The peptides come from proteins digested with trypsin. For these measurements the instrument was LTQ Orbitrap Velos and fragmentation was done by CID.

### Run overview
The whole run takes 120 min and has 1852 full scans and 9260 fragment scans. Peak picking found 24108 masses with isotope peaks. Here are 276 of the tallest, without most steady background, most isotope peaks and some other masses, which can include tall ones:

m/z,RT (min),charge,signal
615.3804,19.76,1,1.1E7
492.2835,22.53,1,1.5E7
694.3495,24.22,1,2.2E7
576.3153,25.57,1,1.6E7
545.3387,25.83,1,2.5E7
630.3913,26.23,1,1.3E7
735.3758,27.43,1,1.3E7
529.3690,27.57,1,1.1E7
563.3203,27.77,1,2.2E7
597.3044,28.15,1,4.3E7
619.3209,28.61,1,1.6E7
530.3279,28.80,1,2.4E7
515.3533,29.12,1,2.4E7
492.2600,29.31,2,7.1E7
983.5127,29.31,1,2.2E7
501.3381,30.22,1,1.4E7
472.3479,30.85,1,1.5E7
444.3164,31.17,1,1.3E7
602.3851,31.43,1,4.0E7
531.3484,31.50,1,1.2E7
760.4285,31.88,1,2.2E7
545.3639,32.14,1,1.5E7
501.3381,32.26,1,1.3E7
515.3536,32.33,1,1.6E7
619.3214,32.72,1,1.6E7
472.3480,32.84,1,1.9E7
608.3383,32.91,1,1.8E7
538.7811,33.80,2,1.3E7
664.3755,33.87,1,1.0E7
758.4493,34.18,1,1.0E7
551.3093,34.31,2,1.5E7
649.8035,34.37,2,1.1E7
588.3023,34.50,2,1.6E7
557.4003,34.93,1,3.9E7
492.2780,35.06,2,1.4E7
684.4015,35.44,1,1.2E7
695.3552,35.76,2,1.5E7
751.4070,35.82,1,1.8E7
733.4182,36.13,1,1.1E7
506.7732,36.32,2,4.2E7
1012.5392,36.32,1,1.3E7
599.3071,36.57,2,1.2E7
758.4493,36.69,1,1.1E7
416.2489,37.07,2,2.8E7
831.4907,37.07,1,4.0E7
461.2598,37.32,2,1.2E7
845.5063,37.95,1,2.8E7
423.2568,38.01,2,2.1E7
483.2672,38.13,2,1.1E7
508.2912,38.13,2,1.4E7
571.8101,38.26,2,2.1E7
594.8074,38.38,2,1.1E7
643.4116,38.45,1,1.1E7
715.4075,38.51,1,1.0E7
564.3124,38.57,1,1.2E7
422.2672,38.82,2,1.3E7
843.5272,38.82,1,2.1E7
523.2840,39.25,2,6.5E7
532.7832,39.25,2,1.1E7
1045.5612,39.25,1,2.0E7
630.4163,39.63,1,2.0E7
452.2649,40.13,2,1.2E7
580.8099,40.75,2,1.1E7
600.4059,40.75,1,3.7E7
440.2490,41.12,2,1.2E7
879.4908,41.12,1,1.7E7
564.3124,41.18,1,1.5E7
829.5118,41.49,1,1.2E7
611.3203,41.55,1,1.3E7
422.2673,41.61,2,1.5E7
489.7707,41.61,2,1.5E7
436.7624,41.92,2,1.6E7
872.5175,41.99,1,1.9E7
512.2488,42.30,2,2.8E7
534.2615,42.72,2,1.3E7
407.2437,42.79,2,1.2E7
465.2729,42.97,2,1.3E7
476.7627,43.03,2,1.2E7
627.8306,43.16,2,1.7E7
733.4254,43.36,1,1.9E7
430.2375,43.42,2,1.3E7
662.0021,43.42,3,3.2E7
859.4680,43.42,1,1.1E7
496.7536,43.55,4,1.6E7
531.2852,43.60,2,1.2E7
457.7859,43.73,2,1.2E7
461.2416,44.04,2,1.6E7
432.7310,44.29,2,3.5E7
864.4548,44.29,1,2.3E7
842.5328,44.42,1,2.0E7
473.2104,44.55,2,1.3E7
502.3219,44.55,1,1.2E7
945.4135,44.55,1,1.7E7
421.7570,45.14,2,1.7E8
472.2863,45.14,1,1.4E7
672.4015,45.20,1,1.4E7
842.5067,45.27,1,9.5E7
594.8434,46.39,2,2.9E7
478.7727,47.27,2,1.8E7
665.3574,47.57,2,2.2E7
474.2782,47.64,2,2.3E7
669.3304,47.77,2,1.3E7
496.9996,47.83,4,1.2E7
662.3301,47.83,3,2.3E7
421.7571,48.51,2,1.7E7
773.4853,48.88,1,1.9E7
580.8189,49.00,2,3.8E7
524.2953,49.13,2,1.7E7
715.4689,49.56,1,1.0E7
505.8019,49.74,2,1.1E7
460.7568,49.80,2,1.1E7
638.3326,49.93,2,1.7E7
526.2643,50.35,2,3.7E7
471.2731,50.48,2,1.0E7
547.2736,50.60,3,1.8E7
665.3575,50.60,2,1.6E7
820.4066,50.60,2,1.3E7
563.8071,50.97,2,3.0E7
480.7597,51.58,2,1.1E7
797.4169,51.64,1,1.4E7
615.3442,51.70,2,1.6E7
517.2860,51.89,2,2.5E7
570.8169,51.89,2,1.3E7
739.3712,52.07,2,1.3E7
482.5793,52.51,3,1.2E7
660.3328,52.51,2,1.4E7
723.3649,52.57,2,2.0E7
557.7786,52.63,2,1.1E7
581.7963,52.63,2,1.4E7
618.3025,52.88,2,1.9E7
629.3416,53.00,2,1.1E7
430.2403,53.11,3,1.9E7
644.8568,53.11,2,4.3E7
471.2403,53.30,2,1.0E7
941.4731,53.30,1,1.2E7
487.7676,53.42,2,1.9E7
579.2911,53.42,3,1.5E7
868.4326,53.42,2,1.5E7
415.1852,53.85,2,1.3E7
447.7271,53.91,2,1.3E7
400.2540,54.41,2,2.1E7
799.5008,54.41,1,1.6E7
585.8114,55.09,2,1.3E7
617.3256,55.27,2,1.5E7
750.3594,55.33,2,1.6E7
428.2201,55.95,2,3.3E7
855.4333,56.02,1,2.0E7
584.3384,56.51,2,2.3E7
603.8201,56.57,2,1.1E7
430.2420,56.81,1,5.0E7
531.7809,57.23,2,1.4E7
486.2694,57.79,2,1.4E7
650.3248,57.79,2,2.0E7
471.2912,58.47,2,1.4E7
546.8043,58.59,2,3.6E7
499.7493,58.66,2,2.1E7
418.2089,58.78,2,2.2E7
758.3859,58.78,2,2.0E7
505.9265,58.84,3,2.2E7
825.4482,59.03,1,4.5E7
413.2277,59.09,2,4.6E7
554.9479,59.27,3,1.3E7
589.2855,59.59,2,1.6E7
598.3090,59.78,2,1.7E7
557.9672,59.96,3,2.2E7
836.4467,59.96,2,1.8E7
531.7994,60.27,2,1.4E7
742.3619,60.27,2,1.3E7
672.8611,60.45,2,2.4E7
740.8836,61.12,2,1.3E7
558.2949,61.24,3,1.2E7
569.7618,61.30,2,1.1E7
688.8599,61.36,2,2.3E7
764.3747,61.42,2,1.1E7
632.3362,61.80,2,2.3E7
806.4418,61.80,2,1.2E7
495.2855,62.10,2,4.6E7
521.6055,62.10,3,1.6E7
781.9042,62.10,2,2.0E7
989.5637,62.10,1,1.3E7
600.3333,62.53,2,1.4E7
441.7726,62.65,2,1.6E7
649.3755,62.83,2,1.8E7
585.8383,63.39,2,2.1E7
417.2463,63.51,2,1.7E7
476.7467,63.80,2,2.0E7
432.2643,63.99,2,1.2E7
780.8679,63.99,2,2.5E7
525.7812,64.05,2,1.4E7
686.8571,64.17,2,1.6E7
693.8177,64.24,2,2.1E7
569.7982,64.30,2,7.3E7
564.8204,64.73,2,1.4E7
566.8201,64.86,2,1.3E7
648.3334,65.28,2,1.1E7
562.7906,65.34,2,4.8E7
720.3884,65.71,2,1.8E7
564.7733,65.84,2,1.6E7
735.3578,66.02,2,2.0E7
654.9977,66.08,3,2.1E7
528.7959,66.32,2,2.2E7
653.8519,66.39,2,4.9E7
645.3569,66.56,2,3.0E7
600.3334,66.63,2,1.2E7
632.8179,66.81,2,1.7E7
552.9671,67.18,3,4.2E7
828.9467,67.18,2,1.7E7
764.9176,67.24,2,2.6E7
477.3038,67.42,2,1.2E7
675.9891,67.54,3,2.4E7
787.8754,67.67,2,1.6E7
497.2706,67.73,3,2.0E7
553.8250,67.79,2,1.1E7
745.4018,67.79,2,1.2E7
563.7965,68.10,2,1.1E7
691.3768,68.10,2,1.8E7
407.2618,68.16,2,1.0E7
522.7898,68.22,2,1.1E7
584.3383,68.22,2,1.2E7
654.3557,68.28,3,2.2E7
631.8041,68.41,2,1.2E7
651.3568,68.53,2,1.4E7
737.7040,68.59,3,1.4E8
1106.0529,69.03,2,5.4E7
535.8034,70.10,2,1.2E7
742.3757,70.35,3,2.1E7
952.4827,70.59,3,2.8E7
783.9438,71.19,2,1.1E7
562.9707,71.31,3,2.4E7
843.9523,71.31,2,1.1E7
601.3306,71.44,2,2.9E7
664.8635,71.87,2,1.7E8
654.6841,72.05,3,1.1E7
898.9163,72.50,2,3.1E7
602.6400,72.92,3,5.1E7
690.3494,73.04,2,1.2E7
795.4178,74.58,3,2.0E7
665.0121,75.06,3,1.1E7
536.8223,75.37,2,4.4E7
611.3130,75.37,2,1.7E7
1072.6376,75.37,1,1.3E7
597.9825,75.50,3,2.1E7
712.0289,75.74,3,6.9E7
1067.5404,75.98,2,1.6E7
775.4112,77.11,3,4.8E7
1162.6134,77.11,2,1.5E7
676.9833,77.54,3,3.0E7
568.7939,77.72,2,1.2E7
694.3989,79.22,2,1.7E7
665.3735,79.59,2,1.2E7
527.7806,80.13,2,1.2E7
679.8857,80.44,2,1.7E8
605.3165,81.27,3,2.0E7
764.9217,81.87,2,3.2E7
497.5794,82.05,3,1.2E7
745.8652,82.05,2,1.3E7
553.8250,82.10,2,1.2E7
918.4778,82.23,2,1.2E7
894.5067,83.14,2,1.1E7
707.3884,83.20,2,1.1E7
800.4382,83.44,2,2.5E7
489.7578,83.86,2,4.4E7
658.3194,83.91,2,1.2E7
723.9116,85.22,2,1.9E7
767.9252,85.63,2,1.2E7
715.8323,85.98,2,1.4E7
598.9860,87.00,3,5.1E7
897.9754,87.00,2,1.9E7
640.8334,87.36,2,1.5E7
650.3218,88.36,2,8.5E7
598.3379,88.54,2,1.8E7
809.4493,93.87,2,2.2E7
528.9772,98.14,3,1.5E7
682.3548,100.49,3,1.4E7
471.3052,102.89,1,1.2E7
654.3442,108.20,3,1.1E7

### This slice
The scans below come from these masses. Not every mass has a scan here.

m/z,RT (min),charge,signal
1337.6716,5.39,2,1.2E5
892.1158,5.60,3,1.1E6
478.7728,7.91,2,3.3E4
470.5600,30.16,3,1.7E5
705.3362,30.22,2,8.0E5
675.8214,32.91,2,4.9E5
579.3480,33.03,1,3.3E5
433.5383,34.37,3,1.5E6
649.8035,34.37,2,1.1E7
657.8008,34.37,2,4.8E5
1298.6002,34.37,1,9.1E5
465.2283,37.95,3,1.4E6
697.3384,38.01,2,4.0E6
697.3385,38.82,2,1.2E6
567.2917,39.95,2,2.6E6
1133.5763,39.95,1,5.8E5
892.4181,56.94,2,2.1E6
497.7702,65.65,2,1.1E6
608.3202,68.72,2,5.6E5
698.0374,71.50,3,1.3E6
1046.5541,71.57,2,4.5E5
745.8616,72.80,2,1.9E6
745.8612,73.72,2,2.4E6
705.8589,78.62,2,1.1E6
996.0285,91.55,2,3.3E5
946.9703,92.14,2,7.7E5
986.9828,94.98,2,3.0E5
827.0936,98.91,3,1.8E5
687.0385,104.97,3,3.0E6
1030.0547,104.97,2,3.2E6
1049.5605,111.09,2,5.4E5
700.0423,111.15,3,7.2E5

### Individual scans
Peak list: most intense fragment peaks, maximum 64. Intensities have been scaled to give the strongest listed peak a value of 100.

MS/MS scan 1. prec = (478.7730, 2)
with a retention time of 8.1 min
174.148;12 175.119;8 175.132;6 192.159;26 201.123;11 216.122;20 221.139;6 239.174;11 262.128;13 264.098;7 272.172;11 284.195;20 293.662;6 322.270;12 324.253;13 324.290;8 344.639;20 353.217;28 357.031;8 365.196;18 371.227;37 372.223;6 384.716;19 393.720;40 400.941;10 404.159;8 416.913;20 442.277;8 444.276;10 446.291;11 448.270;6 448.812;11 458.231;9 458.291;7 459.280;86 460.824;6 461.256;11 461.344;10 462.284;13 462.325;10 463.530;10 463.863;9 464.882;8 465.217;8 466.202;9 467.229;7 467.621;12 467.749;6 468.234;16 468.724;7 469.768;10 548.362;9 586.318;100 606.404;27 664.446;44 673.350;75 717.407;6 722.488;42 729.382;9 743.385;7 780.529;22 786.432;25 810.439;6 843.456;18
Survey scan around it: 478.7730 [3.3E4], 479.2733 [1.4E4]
Annotated peaks: y5+ 586.318, y6+ 673.350, y7++ 393.720, b4+ 371.227, b4-H2O+ 353.217, y7+ 786.432, b3+ 284.195, y7-H2O++ 384.716, y8+ 843.456, precursor-H2O++ 469.768, b8+ 810.439, y5++ 293.662
Sequences that fit:
1) LGLSPDQVK (0.99)

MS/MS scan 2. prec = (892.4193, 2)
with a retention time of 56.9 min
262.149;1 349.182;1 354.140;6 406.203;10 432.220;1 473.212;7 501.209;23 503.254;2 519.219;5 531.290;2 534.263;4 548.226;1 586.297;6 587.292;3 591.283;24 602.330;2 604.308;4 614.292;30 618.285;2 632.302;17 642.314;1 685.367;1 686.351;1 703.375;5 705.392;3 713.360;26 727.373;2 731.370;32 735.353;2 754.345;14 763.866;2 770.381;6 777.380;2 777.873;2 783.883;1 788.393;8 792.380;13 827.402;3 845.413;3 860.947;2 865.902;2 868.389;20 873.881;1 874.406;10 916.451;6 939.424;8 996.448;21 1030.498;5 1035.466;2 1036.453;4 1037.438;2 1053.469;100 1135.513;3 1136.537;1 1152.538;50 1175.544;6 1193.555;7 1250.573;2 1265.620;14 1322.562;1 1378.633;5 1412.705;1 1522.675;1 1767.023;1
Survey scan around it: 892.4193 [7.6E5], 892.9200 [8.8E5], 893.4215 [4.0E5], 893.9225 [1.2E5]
Annotated peaks: y11+ 1053.469, y12+ 1152.538, b8+ 731.370, b7-H2O+ 614.292, b8-H2O+ 713.360, y6+ 591.283, b6-H2O+ 501.209, y10+ 996.448, y8+ 868.389, b7+ 632.302, y13+ 1265.620, y7+ 754.345, y17++ 792.380, y4+ 406.203, b9+ 788.393, y9+ 939.424, b13+ 1193.555, b5-H2O+ 354.140, b13-H2O+ 1175.544, b11+ 916.451, b9-H2O+ 770.381, b12+ 1030.498, a8+ 703.375, b6+ 519.219, b15+ 1378.633, a7+ 604.308, y5+ 534.263, b10-H2O+ 827.402, b10+ 845.413, y12-NH3+ 1135.513, y16++ 763.866, y11-H2O+ 1035.466, y15++ 735.353, b14+ 1250.573, b17+ 1522.675, y3+ 349.182, y2+ 262.149
Sequences that fit:
1) EAGGGFIVGGANYGQGSSR (0.99)

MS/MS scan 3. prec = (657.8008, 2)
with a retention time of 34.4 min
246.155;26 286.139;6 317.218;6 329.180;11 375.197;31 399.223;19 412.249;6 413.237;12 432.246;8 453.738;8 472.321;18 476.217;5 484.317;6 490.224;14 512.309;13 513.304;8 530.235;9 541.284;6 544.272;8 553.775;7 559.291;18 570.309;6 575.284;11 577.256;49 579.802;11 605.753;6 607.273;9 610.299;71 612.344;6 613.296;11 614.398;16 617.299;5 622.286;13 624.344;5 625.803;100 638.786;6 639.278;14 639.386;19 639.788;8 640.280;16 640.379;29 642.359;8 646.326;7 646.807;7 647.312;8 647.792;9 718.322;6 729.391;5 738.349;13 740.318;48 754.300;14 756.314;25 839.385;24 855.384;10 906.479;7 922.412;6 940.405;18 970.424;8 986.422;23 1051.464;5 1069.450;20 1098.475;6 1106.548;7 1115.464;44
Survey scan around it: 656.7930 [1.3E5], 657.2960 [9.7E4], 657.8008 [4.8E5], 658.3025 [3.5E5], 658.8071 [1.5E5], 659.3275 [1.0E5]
Annotated peaks: precursor-CH4SO++ 625.803, y5+ 577.256, y6+ 740.318, y9+ 1115.464, y3+ 375.197, y2+ 246.155, y7+ 839.385, y8+ 986.422, b9+ 1069.450, b8+ 940.405, y4+ 490.224, y10++ 622.286, b6+ 738.349, b5+ 575.284, b3+ 329.180, y9-CH4SO+ 1051.464, b4+ 476.217
Sequences that fit:
1) AKQ[+0.9840]M[+15.9949]VYSDEAR (0.99)

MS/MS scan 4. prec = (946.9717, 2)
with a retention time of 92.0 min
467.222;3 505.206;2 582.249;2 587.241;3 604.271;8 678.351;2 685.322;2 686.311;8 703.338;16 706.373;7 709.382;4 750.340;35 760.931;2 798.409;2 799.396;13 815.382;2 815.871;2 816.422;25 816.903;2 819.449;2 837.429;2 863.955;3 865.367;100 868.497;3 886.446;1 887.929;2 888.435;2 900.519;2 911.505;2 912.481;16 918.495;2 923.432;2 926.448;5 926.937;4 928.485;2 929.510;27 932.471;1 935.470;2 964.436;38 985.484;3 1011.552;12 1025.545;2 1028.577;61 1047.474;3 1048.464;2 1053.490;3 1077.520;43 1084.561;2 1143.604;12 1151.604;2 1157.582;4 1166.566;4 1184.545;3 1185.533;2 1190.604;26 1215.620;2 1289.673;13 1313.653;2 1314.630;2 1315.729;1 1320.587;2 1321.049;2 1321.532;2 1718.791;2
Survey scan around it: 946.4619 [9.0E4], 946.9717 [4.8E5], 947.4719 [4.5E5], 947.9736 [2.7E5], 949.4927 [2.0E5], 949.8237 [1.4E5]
Annotated peaks: y7+ 865.367, b9+ 1028.577, y9+ 1077.520, y8+ 964.436, y6+ 750.340, b8+ 929.510, y10+ 1190.604, b7+ 816.422, b6+ 703.338, b8-NH3+ 912.481, b7-NH3+ 799.396, y11+ 1289.673, b10+ 1143.604, b9-NH3+ 1011.552, b5+ 604.271, b6-NH3+ 686.311, b5-NH3+ 587.241, y3+ 467.222, b7-H2O+ 798.409, b4+ 505.206, b8-H2O+ 911.505, y4+ 582.249
Sequences that fit:
1) NFQDVVILVDPADYER (0.99)

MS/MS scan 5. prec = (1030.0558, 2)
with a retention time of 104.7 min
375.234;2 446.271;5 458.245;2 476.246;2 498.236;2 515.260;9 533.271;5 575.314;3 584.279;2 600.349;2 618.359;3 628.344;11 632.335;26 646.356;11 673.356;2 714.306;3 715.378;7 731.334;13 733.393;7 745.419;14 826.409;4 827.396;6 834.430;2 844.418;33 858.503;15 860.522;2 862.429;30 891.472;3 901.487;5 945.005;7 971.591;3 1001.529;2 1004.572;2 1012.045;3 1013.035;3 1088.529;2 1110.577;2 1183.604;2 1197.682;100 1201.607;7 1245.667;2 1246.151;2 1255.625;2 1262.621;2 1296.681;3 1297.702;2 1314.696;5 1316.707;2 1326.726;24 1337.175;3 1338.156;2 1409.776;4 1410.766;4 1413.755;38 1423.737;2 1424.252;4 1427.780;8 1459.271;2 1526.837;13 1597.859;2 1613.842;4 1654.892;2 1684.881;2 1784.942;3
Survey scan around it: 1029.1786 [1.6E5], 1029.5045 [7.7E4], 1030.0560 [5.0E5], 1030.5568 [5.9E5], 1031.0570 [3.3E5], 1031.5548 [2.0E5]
Annotated peaks: y11+ 1197.682, y13+ 1413.755, b9-H2O+ 844.418, b9+ 862.429, y6+ 632.335, y12+ 1326.726, y8+ 858.503, y7+ 745.419, y14+ 1526.837, b7+ 646.356, b7-H2O+ 628.344, b6-H2O+ 515.260, b14+ 1427.780, b8-H2O+ 715.378, b12+ 1201.607, y18++ 945.005, b8+ 733.393, b13+ 1314.696, y4+ 446.271, y17++ 901.487, b6+ 533.271, b14-H2O+ 1409.776, b16+ 1613.842, y17-NH3+ 1784.942, y5+ 575.314, b13-H2O+ 1296.681, a7+ 618.359, y9+ 971.591, b12-H2O+ 1183.604, b17+ 1684.881, y16+ 1654.892, y3+ 375.234, a9+ 834.430, b11+ 1088.529
Sequences that fit:
1) GLSFGALSEPEILLGEAVTR (0.99)

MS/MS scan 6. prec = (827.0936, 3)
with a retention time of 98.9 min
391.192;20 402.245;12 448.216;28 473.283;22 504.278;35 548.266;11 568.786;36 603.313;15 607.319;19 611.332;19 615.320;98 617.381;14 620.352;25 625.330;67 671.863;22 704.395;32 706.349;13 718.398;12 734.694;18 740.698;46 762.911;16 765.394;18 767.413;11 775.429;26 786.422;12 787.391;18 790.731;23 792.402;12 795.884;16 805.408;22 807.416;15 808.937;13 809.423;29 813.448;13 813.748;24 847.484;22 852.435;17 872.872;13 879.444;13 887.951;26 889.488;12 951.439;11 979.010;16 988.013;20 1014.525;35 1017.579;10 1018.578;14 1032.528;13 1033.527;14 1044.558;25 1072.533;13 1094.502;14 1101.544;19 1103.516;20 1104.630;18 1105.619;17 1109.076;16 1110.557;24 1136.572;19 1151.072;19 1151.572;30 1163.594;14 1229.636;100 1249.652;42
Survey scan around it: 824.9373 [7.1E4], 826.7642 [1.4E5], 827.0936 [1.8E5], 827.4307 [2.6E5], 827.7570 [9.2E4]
Annotated peaks: y11+ 1229.636, y11++ 615.320, b13++ 625.330, b13+ 1249.652, b12++ 568.786, y4+ 504.278, y6+ 704.395, y7+ 775.429, b18++ 887.951, b21++ 1044.558, y12++ 671.863, y3+ 391.192, b20++ 988.013, b12+ 1136.572, b16-NH3++ 787.391, b17++ 852.435, b22++ 1109.076, b16++ 795.884, b20-H2O++ 979.010, y15++ 807.416, b18-NH3++ 879.444
Sequences that fit:
1) TTLHVGANAGDVLPDEIASILESR isolated at M+1 (0.90)

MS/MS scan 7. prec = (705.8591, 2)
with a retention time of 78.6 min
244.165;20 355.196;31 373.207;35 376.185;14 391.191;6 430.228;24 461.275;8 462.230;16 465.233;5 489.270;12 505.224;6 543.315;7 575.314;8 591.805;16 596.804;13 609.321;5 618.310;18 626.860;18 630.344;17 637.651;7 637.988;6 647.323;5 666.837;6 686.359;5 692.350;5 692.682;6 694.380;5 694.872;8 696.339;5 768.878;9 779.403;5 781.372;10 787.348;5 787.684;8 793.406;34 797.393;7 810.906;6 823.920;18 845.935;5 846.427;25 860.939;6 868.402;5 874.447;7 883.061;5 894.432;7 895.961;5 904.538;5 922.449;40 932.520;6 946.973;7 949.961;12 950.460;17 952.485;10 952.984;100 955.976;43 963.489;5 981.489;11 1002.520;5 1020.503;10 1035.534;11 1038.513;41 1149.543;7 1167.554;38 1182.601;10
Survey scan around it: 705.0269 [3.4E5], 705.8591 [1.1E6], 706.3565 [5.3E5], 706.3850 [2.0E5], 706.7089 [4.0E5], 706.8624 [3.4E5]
Annotated peaks: b9+ 1038.513, y8+ 922.449, b10+ 1167.554, y3+ 373.207, y7+ 793.406, y3-H2O+ 355.196, y4+ 430.228, y2+ 244.165, b5+ 618.310, y6+ 630.344, y10++ 591.805, b3+ 376.185, b4+ 489.270, y9+ 1035.534, b8+ 981.489, y10+ 1182.601, b9-H2O+ 1020.503, b6+ 781.372, a4+ 461.275, b10-H2O+ 1149.543, y5+ 543.315, int DFIE 505.224, b7+ 868.402
Sequences that fit:
1) IDFIEYSLGEPK (0.50)
2) IDFLEYSLGEPK (0.50)

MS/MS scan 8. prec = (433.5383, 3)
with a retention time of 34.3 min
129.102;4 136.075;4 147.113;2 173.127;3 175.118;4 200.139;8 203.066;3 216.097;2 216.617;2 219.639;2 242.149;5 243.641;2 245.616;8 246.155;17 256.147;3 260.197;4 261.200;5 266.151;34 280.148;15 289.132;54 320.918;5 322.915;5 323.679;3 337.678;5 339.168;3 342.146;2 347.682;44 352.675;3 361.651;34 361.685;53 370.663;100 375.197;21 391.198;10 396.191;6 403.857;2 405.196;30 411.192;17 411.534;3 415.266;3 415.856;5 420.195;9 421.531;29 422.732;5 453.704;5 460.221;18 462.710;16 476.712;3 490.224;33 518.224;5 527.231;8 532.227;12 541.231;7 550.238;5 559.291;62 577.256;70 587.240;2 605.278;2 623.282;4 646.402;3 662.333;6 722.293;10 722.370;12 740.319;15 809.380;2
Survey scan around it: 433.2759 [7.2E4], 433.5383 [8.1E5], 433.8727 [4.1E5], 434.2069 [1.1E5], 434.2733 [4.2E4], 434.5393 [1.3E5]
Compared with scan 3, this peptide measures about 15.99 Da lighter. Shared peaks include that scan's y2+, y3+, y4+, y5+ and y6+. Shifted by that mass: that scan's b4+ to 460.221, b5+ to 559.291.
Annotated peaks: y6++ 370.663, y5+ 577.256, b5+ 559.291, y5++ 289.132, y4+ 490.224, b7++ 405.196, y3+ 375.197, b4+ 460.221, y7-H2O++ 411.192, y2+ 246.155, b8++ 462.710, y6+ 740.319, b5++ 280.148, y7++ 420.195, b9++ 527.231, y4++ 245.616, b2+ 200.139, y9-H2O++ 541.231, b7-H2O++ 396.191, b8-H2O++ 453.704, y9++ 550.238, b9-H2O++ 518.224, y1+ 175.118, imm Y 136.075, y8-H2O++ 476.712, b6-H2O++ 352.675, int SD 203.066, b7+ 809.380, y10-H2O++ 605.278
Sequences that fit:
1) AKQ[+0.9840]MVYSDEAR (0.95)

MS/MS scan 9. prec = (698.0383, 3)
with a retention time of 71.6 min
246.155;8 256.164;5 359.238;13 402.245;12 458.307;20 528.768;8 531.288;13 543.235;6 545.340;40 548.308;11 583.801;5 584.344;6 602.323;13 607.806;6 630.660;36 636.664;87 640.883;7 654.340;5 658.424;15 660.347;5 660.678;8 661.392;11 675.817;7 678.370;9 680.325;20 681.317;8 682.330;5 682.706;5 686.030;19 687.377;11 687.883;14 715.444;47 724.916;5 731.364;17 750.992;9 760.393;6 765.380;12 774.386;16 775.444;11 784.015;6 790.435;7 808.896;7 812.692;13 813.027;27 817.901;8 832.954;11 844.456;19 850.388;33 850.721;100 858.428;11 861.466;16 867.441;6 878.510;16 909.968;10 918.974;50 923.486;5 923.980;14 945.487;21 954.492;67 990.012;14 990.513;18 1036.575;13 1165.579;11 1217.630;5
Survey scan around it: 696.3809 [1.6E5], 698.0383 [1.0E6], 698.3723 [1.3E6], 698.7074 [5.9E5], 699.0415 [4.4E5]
Annotated peaks: y19+++ 636.664, y19++ 954.492, y18++ 918.974, y7+ 715.444, y5+ 545.340, y19-H2O++ 945.487, y4+ 458.307, b14-H2O++ 680.325, y20++ iso1 990.513, y17++ 861.466, b16++ 774.386, y8+ 878.510, y6+ 658.424, b19++ 923.980, y20++ 990.012, y3+ 359.238, y10+ 1036.575, b16-H2O++ 765.380, y15++ 775.444, b18-H2O++ 858.428, y16++ 832.954, y18-H2O++ 909.968, b17++ 817.901, y2+ 246.155, y20+++ iso1 660.678, b11++ 528.768, b17-H2O++ 808.896, b13++ 607.806, b18++ 867.441, b6+ 543.235, b3+ 256.164, y14++ 724.916, y20+++ 660.347
Sequences that fit:
1) IAAN[+0.9840]GDTANKVGTYGLSVLAR (0.99)

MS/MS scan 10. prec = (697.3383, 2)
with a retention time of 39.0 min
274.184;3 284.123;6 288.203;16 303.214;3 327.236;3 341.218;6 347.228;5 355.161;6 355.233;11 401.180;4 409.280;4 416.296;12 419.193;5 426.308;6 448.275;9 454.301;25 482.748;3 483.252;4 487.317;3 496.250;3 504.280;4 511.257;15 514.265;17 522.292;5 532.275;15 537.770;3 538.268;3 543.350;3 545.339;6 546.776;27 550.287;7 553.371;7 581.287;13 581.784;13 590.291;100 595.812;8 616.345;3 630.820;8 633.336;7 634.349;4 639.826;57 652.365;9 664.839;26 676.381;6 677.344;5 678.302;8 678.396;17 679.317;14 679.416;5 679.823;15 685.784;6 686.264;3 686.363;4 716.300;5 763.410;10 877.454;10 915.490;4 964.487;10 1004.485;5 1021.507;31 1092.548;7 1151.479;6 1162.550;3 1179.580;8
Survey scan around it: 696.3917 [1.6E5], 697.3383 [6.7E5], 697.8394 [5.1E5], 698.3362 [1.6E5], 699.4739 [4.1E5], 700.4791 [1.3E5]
Annotated peaks: y11++ 590.291, y12++ 639.826, y9+ 1021.507, y10++ 546.776, y9++ 511.257, y11-NH3++ 581.784, y11-H2O++ 581.287, y3+ 416.296, y7+ 877.454, y6+ 763.410, y8+ 964.487, y11+ 1179.580, y12-H2O++ 630.820, y10+ 1092.548, y4+ 545.339, b4-H2O+ 355.161, b3-H2O+ 284.123, y5+ 676.381, y9-NH3+ 1004.485, y2+ 303.214, y8++ 482.748, y10-NH3++ 538.268, y10-H2O++ 537.770, y11-NH3+ 1162.550
Sequences that fit:
1) N[+0.9840]VSAGSNSMELKR (0.99)

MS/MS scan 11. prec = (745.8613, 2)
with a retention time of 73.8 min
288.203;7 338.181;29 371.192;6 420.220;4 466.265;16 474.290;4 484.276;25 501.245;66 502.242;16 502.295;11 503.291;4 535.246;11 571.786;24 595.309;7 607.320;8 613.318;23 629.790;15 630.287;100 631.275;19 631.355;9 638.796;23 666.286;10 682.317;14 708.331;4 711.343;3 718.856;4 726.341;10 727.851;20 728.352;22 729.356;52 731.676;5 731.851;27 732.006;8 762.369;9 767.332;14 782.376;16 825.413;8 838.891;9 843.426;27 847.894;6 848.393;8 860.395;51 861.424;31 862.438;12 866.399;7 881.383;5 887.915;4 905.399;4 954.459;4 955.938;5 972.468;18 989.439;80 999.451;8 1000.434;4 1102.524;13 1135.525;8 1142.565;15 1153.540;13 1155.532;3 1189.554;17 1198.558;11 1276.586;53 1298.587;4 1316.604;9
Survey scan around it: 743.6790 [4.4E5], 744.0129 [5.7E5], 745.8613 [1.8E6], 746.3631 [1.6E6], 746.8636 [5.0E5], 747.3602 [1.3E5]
Annotated peaks: y4+ 630.287, y7+ 989.439, y3+ 501.245, y10+ 1276.586, y5+ 729.356, y6+ 860.395, y2+ 338.181, b8-H2O+ 843.426, b5-H2O+ 484.276, b6-H2O+ 613.318, y10++ 638.796, b9-H2O+ 972.468, y9+ 1189.554, y10-H2O++ 629.790, b10+ 1153.540, y8+ 1102.524, b11+ 1316.604, b7+ 762.369, b10-H2O+ 1135.525, b4-H2O+ 371.192, b11-H2O+ 1298.587, y5-H2O+ 711.343
Sequences that fit:
1) TLSSLEMVEYYR (0.99)

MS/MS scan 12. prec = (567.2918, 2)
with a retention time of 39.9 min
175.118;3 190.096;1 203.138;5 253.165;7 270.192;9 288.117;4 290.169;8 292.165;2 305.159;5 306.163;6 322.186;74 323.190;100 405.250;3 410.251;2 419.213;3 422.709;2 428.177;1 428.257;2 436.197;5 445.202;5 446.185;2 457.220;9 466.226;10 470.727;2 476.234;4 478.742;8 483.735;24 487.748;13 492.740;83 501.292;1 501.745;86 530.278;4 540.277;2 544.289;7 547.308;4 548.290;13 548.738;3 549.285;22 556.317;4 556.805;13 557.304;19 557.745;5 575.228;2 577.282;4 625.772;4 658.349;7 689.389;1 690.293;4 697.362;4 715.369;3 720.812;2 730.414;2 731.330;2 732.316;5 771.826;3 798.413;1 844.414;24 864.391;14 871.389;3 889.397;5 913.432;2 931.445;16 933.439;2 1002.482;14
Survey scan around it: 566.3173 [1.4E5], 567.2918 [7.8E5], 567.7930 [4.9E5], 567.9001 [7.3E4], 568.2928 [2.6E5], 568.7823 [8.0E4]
Annotated peaks: b10++ 501.745, b10-H2O++ 492.740, b8+ 844.414, b5+ 557.304, b9+ 931.445, y9+ 864.391, b10+ 1002.482, b9++ 466.226, b9-H2O++ 457.220, b2+ 270.192, y3+ 290.169, b6+ 658.349, b2-NH3+ 253.165, y2+ 203.138, y5+ 476.234, y6+ 577.282, b7-H2O+ 697.362, int TGE 288.117, b7+ 715.369, y4+ 419.213, b4-H2O+ 410.251, b9-H2O+ 913.432, b8++ 422.709, b5-NH3+ 540.277, b4+ 428.257
Sequences that fit:
1) IRTGETGESAL (0.99)

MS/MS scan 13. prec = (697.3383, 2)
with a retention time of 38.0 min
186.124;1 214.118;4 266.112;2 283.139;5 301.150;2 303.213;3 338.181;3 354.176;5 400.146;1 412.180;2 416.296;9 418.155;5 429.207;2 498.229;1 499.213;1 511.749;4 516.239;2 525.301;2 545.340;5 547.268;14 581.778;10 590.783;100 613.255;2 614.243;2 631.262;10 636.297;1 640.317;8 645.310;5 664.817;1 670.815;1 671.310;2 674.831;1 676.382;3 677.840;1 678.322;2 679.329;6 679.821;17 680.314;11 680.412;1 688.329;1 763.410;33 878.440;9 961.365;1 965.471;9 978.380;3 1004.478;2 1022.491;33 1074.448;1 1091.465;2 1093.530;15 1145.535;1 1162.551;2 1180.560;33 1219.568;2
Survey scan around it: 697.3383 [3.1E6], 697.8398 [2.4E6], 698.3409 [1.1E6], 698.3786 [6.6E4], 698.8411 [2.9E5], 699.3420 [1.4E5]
Same precursor as scan 10. A modification may sit on another residue here, which would move the fragments between the two sites. Shared peaks include that scan's y2+, y3+, y4+, y5+ and y6+.
Annotated peaks: y11++ 590.783, y6+ 763.410, y11+ 1180.560, y9+ 1022.491, y10+ 1093.530, y10++ 547.268, b7+ 631.262, y11-H2O++ 581.778, y8+ 965.471, y7+ 878.440, y3+ 416.296, y12++ 640.317, b3-H2O+ 283.139, y4+ 545.340, b4-H2O+ 354.176, b2+ 214.118, y9++ 511.749, b10+ 978.380, y2+ 303.213, y5+ 676.382, y9-H2O+ 1004.478, b3+ 301.150, y11-H2O+ 1162.551, b7-H2O+ 613.255, b5-NH3+ 412.180, b7-NH3+ 614.243, b5+ 429.207, b11+ 1091.465, b12+ 1219.568, b6+ 516.239, b11-NH3+ 1074.448, a2+ 186.124, b6-H2O+ 498.229, b6-NH3+ 499.213, precursor-H2O++ 688.329
Sequences that fit:
1) NVSAGSN[+0.9840]SMELKR (0.99)

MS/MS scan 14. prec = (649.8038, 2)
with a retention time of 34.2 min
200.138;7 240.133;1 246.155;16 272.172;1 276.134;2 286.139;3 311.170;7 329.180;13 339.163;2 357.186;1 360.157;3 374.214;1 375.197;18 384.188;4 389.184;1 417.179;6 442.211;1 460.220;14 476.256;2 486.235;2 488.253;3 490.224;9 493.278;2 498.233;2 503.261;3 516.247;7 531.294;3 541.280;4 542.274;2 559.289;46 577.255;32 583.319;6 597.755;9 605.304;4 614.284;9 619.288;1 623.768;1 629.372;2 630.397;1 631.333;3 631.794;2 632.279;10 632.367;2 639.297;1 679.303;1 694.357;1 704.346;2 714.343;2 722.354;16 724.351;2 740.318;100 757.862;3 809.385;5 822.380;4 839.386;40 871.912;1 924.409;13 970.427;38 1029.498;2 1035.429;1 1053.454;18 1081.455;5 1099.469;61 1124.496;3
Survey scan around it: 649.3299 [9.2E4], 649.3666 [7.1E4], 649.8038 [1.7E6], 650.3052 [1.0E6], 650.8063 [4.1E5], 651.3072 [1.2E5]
The same neutral mass as scan 8, at another charge and at about the same time. Shared peaks include scan 8's b4+, b5+, b7+, y2+, y3+, y4+, y5+ and y6+.
Annotated peaks: y6+ 740.318, y9+ 1099.469, b5+ 559.289, y7+ 839.386, y8+ 970.427, y5+ 577.255, y3+ 375.197, b9+ 1053.454, y2+ 246.155, b6+ 722.354, b4+ 460.220, b3+ 329.180, b8+ 924.409, y10++ 614.284, y4+ 490.224, b3-H2O+ 311.170, b2+ 200.138, y9-H2O+ 1081.455, b7+ 809.385, b5-H2O+ 541.280, int Q[+0.9840]MV 360.157, a5+ 531.294, b10+ 1124.496, int KQ[+0.9840]MV 488.253, b6-H2O+ 704.346, y3-H2O+ 357.186, int KQ[+0.9840]M 389.184, b4-H2O+ 442.211, a6+ 694.357
Sequences that fit:
1) AKQ[+0.9840]MVYSDEAR (0.99)

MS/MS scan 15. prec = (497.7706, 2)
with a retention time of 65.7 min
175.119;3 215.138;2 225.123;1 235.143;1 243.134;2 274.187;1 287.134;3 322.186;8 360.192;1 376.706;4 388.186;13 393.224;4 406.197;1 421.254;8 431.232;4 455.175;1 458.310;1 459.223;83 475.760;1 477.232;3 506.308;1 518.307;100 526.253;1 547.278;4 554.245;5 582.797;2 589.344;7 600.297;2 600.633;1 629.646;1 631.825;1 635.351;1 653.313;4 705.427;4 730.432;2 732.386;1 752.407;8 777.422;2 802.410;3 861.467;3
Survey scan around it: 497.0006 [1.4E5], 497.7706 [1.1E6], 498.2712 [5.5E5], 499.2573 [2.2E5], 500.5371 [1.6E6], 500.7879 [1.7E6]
Annotated peaks: y4+ 518.307, b4-H2O+ 459.223, b3-H2O+ 388.186, y3+ 421.254, y6+ 752.407, y5+ 589.344, y6++ 376.706, b4+ 477.232, y1+ 175.119, b7-H2O+ 802.410, b2+ 243.134, a2+ 215.138, b3+ 406.197, b2-H2O+ 225.123, y2+ 274.187
Sequences that fit:
1) ELYAPFVR (0.95)

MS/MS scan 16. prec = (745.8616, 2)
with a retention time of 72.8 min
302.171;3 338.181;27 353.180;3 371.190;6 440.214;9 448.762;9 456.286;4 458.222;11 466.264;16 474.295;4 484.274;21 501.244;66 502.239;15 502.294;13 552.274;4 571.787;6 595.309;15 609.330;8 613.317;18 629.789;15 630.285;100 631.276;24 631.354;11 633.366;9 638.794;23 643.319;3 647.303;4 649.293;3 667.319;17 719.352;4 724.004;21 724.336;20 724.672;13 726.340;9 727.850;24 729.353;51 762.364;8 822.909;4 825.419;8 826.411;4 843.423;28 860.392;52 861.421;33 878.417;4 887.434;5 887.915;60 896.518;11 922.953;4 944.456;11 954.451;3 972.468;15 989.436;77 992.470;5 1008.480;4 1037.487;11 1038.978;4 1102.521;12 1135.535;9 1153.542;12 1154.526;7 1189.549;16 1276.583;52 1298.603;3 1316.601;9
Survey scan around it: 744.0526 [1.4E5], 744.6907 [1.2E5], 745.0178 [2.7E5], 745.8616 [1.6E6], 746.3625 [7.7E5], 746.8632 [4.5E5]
Same precursor as scan 11. The peaks in common include scan 11's y4+, y5+, y6+, y7+, y8+, y9+, y10+ and y10++.
Annotated peaks: y4+ 630.285, y7+ 989.436, y3+ 501.244, y10+ 1276.583, y6+ 860.392, y5+ 729.353, b8-H2O+ 843.423, y2+ 338.181, y10++ 638.794, b5-H2O+ 484.274, b6-H2O+ 613.317, y9+ 1189.549, b9-H2O+ 972.468, y10-H2O++ 629.789, y8+ 1102.521, b10+ 1153.542, b10-H2O+ 1135.535, b11+ 1316.601, b7+ 762.364, b4-H2O+ 371.190, b11-H2O+ 1298.603, b3+ 302.171
Sequences that fit:
1) TLSSLEMVEYYR (0.99)

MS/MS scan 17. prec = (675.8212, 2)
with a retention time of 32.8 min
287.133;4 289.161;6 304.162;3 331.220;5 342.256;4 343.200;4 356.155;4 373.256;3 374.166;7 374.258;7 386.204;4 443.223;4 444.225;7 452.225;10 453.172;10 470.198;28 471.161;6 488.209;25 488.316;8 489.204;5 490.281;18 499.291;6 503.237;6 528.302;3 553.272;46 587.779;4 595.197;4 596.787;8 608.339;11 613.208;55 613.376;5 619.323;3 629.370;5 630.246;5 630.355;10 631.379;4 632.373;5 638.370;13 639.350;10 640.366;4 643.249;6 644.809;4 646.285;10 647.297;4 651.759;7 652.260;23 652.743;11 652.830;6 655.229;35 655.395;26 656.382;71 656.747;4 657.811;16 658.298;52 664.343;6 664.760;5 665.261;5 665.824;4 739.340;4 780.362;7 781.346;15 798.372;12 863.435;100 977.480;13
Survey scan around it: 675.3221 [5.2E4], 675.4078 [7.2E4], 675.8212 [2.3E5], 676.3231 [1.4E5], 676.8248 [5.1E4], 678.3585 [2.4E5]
Annotated peaks: nothing assigned
Sequences that fit: no confident match

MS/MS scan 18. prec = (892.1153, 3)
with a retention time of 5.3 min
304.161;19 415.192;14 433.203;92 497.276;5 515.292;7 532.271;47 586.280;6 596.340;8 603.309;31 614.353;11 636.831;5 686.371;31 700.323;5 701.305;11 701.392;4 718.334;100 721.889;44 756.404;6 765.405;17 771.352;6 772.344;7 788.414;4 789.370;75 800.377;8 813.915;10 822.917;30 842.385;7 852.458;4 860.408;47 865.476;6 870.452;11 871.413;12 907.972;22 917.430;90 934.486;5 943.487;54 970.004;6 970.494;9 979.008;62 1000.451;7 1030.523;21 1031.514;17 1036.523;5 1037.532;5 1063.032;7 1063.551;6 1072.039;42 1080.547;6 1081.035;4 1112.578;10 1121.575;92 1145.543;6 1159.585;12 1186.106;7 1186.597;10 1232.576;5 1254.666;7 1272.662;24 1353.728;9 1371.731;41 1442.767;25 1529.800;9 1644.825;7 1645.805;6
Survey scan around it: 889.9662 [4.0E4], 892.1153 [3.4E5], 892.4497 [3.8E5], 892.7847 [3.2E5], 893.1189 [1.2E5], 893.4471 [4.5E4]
Annotated peaks: y6+ 718.334, y3+ 433.203, y9+ 917.430, y7+ 789.370, y4+ 532.271, y8+ 860.408, b14+ 1371.731, y5+ 603.309, b15+ 1442.767, b13+ 1272.662, y2+ 304.161, y3-H2O+ 415.192, b12+ 1159.585, b7+ 614.353, y6-NH3+ 701.305, b14-H2O+ 1353.728, b16+ 1529.800, b7-H2O+ 596.340, b17+ 1644.825, b13-H2O+ 1254.666, y7-NH3+ 772.344, y5-NH3+ 586.280, y7-H2O+ 771.352, y11+ 1145.543, y6-H2O+ 700.323, b6-H2O+ 497.276, y12+ 1232.576, b9+ 788.414
Sequences that fit:
1) ATGATIVSSLEEIVASDLGAADAVEER (0.99)

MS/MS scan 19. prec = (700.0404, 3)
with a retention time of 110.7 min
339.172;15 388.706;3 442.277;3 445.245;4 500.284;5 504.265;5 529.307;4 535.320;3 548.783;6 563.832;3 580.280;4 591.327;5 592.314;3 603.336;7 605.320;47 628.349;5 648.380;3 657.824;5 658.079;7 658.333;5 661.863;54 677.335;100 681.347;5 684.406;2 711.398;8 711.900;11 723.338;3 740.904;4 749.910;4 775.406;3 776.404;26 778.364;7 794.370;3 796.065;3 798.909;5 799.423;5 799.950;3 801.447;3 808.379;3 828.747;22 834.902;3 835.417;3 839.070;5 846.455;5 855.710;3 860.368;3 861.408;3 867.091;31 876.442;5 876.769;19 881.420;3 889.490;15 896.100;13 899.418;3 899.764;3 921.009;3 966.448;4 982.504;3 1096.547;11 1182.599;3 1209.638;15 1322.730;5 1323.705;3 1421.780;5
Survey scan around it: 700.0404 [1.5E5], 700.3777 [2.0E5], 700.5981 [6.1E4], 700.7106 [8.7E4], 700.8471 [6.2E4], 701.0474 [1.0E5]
Annotated peaks: y7+ 677.335, y8+ 776.404, y9+ 889.490, y7++ 339.172, b12+ 1209.638, b11+ 1096.547, b13+ 1322.730, b14+ 1421.780, y6+ 580.280, y9++ 445.245, b9+ 982.504, y8++ 388.706
Sequences that fit:
1) TPEEILEGLGGILVPGGFGSR (0.90)

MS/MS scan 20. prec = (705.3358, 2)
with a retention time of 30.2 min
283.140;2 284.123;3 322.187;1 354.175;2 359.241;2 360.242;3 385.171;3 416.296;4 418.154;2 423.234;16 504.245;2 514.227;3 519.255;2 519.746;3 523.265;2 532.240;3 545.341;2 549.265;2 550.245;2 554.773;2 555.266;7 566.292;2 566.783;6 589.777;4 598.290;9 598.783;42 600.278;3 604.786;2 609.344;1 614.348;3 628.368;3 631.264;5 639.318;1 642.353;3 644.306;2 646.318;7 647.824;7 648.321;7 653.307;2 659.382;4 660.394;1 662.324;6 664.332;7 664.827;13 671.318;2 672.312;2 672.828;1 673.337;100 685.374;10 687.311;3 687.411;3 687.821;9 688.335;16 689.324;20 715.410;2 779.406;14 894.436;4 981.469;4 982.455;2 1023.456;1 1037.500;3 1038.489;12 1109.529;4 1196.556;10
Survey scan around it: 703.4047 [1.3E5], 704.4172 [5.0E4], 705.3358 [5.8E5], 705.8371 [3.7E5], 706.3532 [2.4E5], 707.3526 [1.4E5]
Relative to scan 10, this peptide measures about 15.99 Da heavier. Recurring here: that scan's y3+ and y4+. Shifted by that mass: that scan's y6+ to 779.406.
Annotated peaks: precursor-CH4SO++ 673.337, y11++ 598.783, y6+ 779.406, y9+ 1038.489, y11+ 1196.556, y10++ 555.266, y12++ 648.321, y11-CH4SO++ 566.783, b7+ 631.264, y10+ 1109.529, y11-H2O++ 589.777, y8+ 981.469, y7+ 894.436, y3+ 416.296, y9++ 519.746, b3-NH3+ 284.123, y6-CH4SO+ 715.410, y10-CH4SO++ 523.265, b3-H2O+ 283.140, y4+ 545.341, b4-H2O+ 354.175, y12-H2O++ 639.318
Sequences that fit:
1) NVSAGSN[+0.9840]SM[+15.9949]ELKR (0.99)

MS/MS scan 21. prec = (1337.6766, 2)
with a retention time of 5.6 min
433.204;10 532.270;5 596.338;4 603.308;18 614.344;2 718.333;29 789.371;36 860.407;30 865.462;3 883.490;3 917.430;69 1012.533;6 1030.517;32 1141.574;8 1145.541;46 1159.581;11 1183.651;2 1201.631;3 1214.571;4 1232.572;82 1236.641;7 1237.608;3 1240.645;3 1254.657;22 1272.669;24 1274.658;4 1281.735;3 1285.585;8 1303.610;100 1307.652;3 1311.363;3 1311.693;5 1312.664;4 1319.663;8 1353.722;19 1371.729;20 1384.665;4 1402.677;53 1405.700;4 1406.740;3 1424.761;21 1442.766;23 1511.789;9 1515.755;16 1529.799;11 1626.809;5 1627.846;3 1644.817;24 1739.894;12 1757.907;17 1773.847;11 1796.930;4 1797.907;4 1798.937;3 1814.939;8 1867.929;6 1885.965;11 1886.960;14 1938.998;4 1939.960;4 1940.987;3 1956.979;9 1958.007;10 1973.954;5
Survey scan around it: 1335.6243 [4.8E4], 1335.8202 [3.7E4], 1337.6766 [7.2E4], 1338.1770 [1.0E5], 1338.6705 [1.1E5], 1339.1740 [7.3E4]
Same neutral mass as scan 18, at another charge and at about the same time. The peaks in common include that scan's y4+, y5+, y6+, y7+, y8+, y9+, y11+ and y12+.
Annotated peaks: y13+ 1303.610, y12+ 1232.572, y9+ 917.430, y14+ 1402.677, y11+ 1145.541, y7+ 789.371, y10+ 1030.517, y8+ 860.407, y6+ 718.333, b13+ 1272.669, b17+ 1644.817, b15+ 1442.766, b13-H2O+ 1254.657, b15-H2O+ 1424.761, b14+ 1371.729, b14-H2O+ 1353.722, y5+ 603.308, b18+ 1757.907, y15+ 1515.755, b20+ iso1 1886.960, b18-H2O+ 1739.894, b12+ 1159.581, b16+ 1529.799, b20+ 1885.965, y17+ 1773.847, y3+ 433.204, b16-H2O+ 1511.789, y13-H2O+ 1285.585, b19+ 1814.939, b12-H2O+ 1141.574, b11-H2O+ 1012.533, y19+ 1973.954, b17-H2O+ 1626.809, y4+ 532.270, b21-H2O+ 1938.998, y12-H2O+ 1214.571, y14-H2O+ 1384.665, b19-H2O+ 1796.930, b7-H2O+ 596.338, b10-H2O+ 883.490, b7+ 614.344
Sequences that fit:
1) ATGATIVSSLEEIVASDLGAADAVEER (0.99)

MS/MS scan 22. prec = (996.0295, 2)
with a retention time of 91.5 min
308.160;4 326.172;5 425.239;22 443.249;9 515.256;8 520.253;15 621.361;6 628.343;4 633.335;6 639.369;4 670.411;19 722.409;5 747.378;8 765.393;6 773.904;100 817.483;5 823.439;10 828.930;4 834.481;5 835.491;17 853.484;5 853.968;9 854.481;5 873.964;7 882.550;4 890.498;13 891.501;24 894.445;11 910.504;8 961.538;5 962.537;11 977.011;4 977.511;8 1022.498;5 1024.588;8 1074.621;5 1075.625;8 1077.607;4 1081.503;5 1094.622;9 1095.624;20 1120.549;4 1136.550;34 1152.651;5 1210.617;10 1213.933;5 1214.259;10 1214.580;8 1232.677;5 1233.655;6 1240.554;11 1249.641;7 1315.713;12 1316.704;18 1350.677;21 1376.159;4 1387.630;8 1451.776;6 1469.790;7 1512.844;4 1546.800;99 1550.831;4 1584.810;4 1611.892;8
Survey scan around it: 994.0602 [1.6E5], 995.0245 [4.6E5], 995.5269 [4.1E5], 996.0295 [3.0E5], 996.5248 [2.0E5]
Annotated peaks: y13++ 773.904, y13+ 1546.800, y9+ 1136.550, b4-H2O+ 425.239, y11+ 1350.677, b8-H2O+ 835.491, y4+ 520.253, y7+ 894.445, y14++ 823.439, b4+ 443.249, y6+ 747.378, y15++ 873.964, y10+ 1249.641, b13+ 1469.790, b6-H2O+ 621.361, y5+ 633.335, b13-H2O+ 1451.776, y13-NH3++ 765.393, b3-H2O+ 326.172, y8+ 1022.498, b7-H2O+ 722.409, b6+ 639.369, b14+ 1584.810
Sequences that fit:
1) ELTVPVTINQFNIDVMR isolated at M+2 (0.99)

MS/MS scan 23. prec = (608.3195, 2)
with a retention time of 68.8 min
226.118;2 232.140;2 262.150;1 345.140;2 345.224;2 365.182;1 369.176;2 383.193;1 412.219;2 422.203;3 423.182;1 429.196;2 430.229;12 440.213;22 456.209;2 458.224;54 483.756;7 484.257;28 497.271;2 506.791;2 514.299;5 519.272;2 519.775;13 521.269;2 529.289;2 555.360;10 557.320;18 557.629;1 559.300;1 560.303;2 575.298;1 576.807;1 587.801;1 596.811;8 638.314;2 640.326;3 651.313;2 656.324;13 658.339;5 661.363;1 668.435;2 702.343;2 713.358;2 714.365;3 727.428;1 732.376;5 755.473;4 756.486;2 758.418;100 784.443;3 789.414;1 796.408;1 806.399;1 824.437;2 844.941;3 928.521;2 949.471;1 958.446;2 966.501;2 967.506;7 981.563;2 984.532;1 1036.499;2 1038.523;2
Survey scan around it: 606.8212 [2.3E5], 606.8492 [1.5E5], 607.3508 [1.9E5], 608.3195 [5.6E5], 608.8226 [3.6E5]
Annotated peaks: y6+ 758.418, b5+ 458.224, b5-H2O+ 440.213, a5+ 430.229, y4+ 514.299, y9++ 529.289, b7+ 702.343, b4+ 345.140, y8+ 928.521, y4-NH3+ 497.271, y5+ 661.363
Sequences that fit:
1) ASEGIPFPLER (0.85)
2) another sequence or form (0.15)

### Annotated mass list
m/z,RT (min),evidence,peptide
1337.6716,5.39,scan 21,ATGATIVSSLEEIVASDLGAADAVEER
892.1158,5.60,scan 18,ATGATIVSSLEEIVASDLGAADAVEER
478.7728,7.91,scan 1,LGLSPDQVK
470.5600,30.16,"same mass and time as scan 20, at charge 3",NVSAGSN[+0.9840]SM[+15.9949]ELKR
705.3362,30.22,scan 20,NVSAGSN[+0.9840]SM[+15.9949]ELKR
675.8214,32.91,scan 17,unassigned
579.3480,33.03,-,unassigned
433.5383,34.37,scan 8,AKQ[+0.9840]MVYSDEAR
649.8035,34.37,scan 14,AKQ[+0.9840]MVYSDEAR
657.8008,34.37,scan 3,AKQ[+0.9840]M[+15.9949]VYSDEAR
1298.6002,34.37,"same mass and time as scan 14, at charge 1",AKQ[+0.9840]MVYSDEAR
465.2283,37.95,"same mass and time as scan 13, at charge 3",NVSAGSN[+0.9840]SMELKR
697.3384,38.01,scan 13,NVSAGSN[+0.9840]SMELKR
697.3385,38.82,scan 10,N[+0.9840]VSAGSNSMELKR
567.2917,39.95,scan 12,IRTGETGESAL
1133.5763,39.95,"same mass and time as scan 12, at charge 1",IRTGETGESAL
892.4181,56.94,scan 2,EAGGGFIVGGANYGQGSSR
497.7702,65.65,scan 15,ELYAPFVR
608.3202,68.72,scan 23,ASEGIPFPLER
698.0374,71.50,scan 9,IAAN[+0.9840]GDTANKVGTYGLSVLAR
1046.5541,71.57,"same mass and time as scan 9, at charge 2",IAAN[+0.9840]GDTANKVGTYGLSVLAR
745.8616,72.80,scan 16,TLSSLEMVEYYR
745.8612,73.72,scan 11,TLSSLEMVEYYR
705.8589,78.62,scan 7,IDFIEYSLGEPK (I or L uncertain)
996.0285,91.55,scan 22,ELTVPVTINQFNIDVMR isolated at M+2
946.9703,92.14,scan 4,NFQDVVILVDPADYER
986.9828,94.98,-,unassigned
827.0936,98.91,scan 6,TTLHVGANAGDVLPDEIASILESR isolated at M+1
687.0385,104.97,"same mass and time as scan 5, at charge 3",GLSFGALSEPEILLGEAVTR
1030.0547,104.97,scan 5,GLSFGALSEPEILLGEAVTR
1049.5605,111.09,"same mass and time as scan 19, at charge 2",TPEEILEGLGGILVPGGFGSR
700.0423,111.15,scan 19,TPEEILEGLGGILVPGGFGSR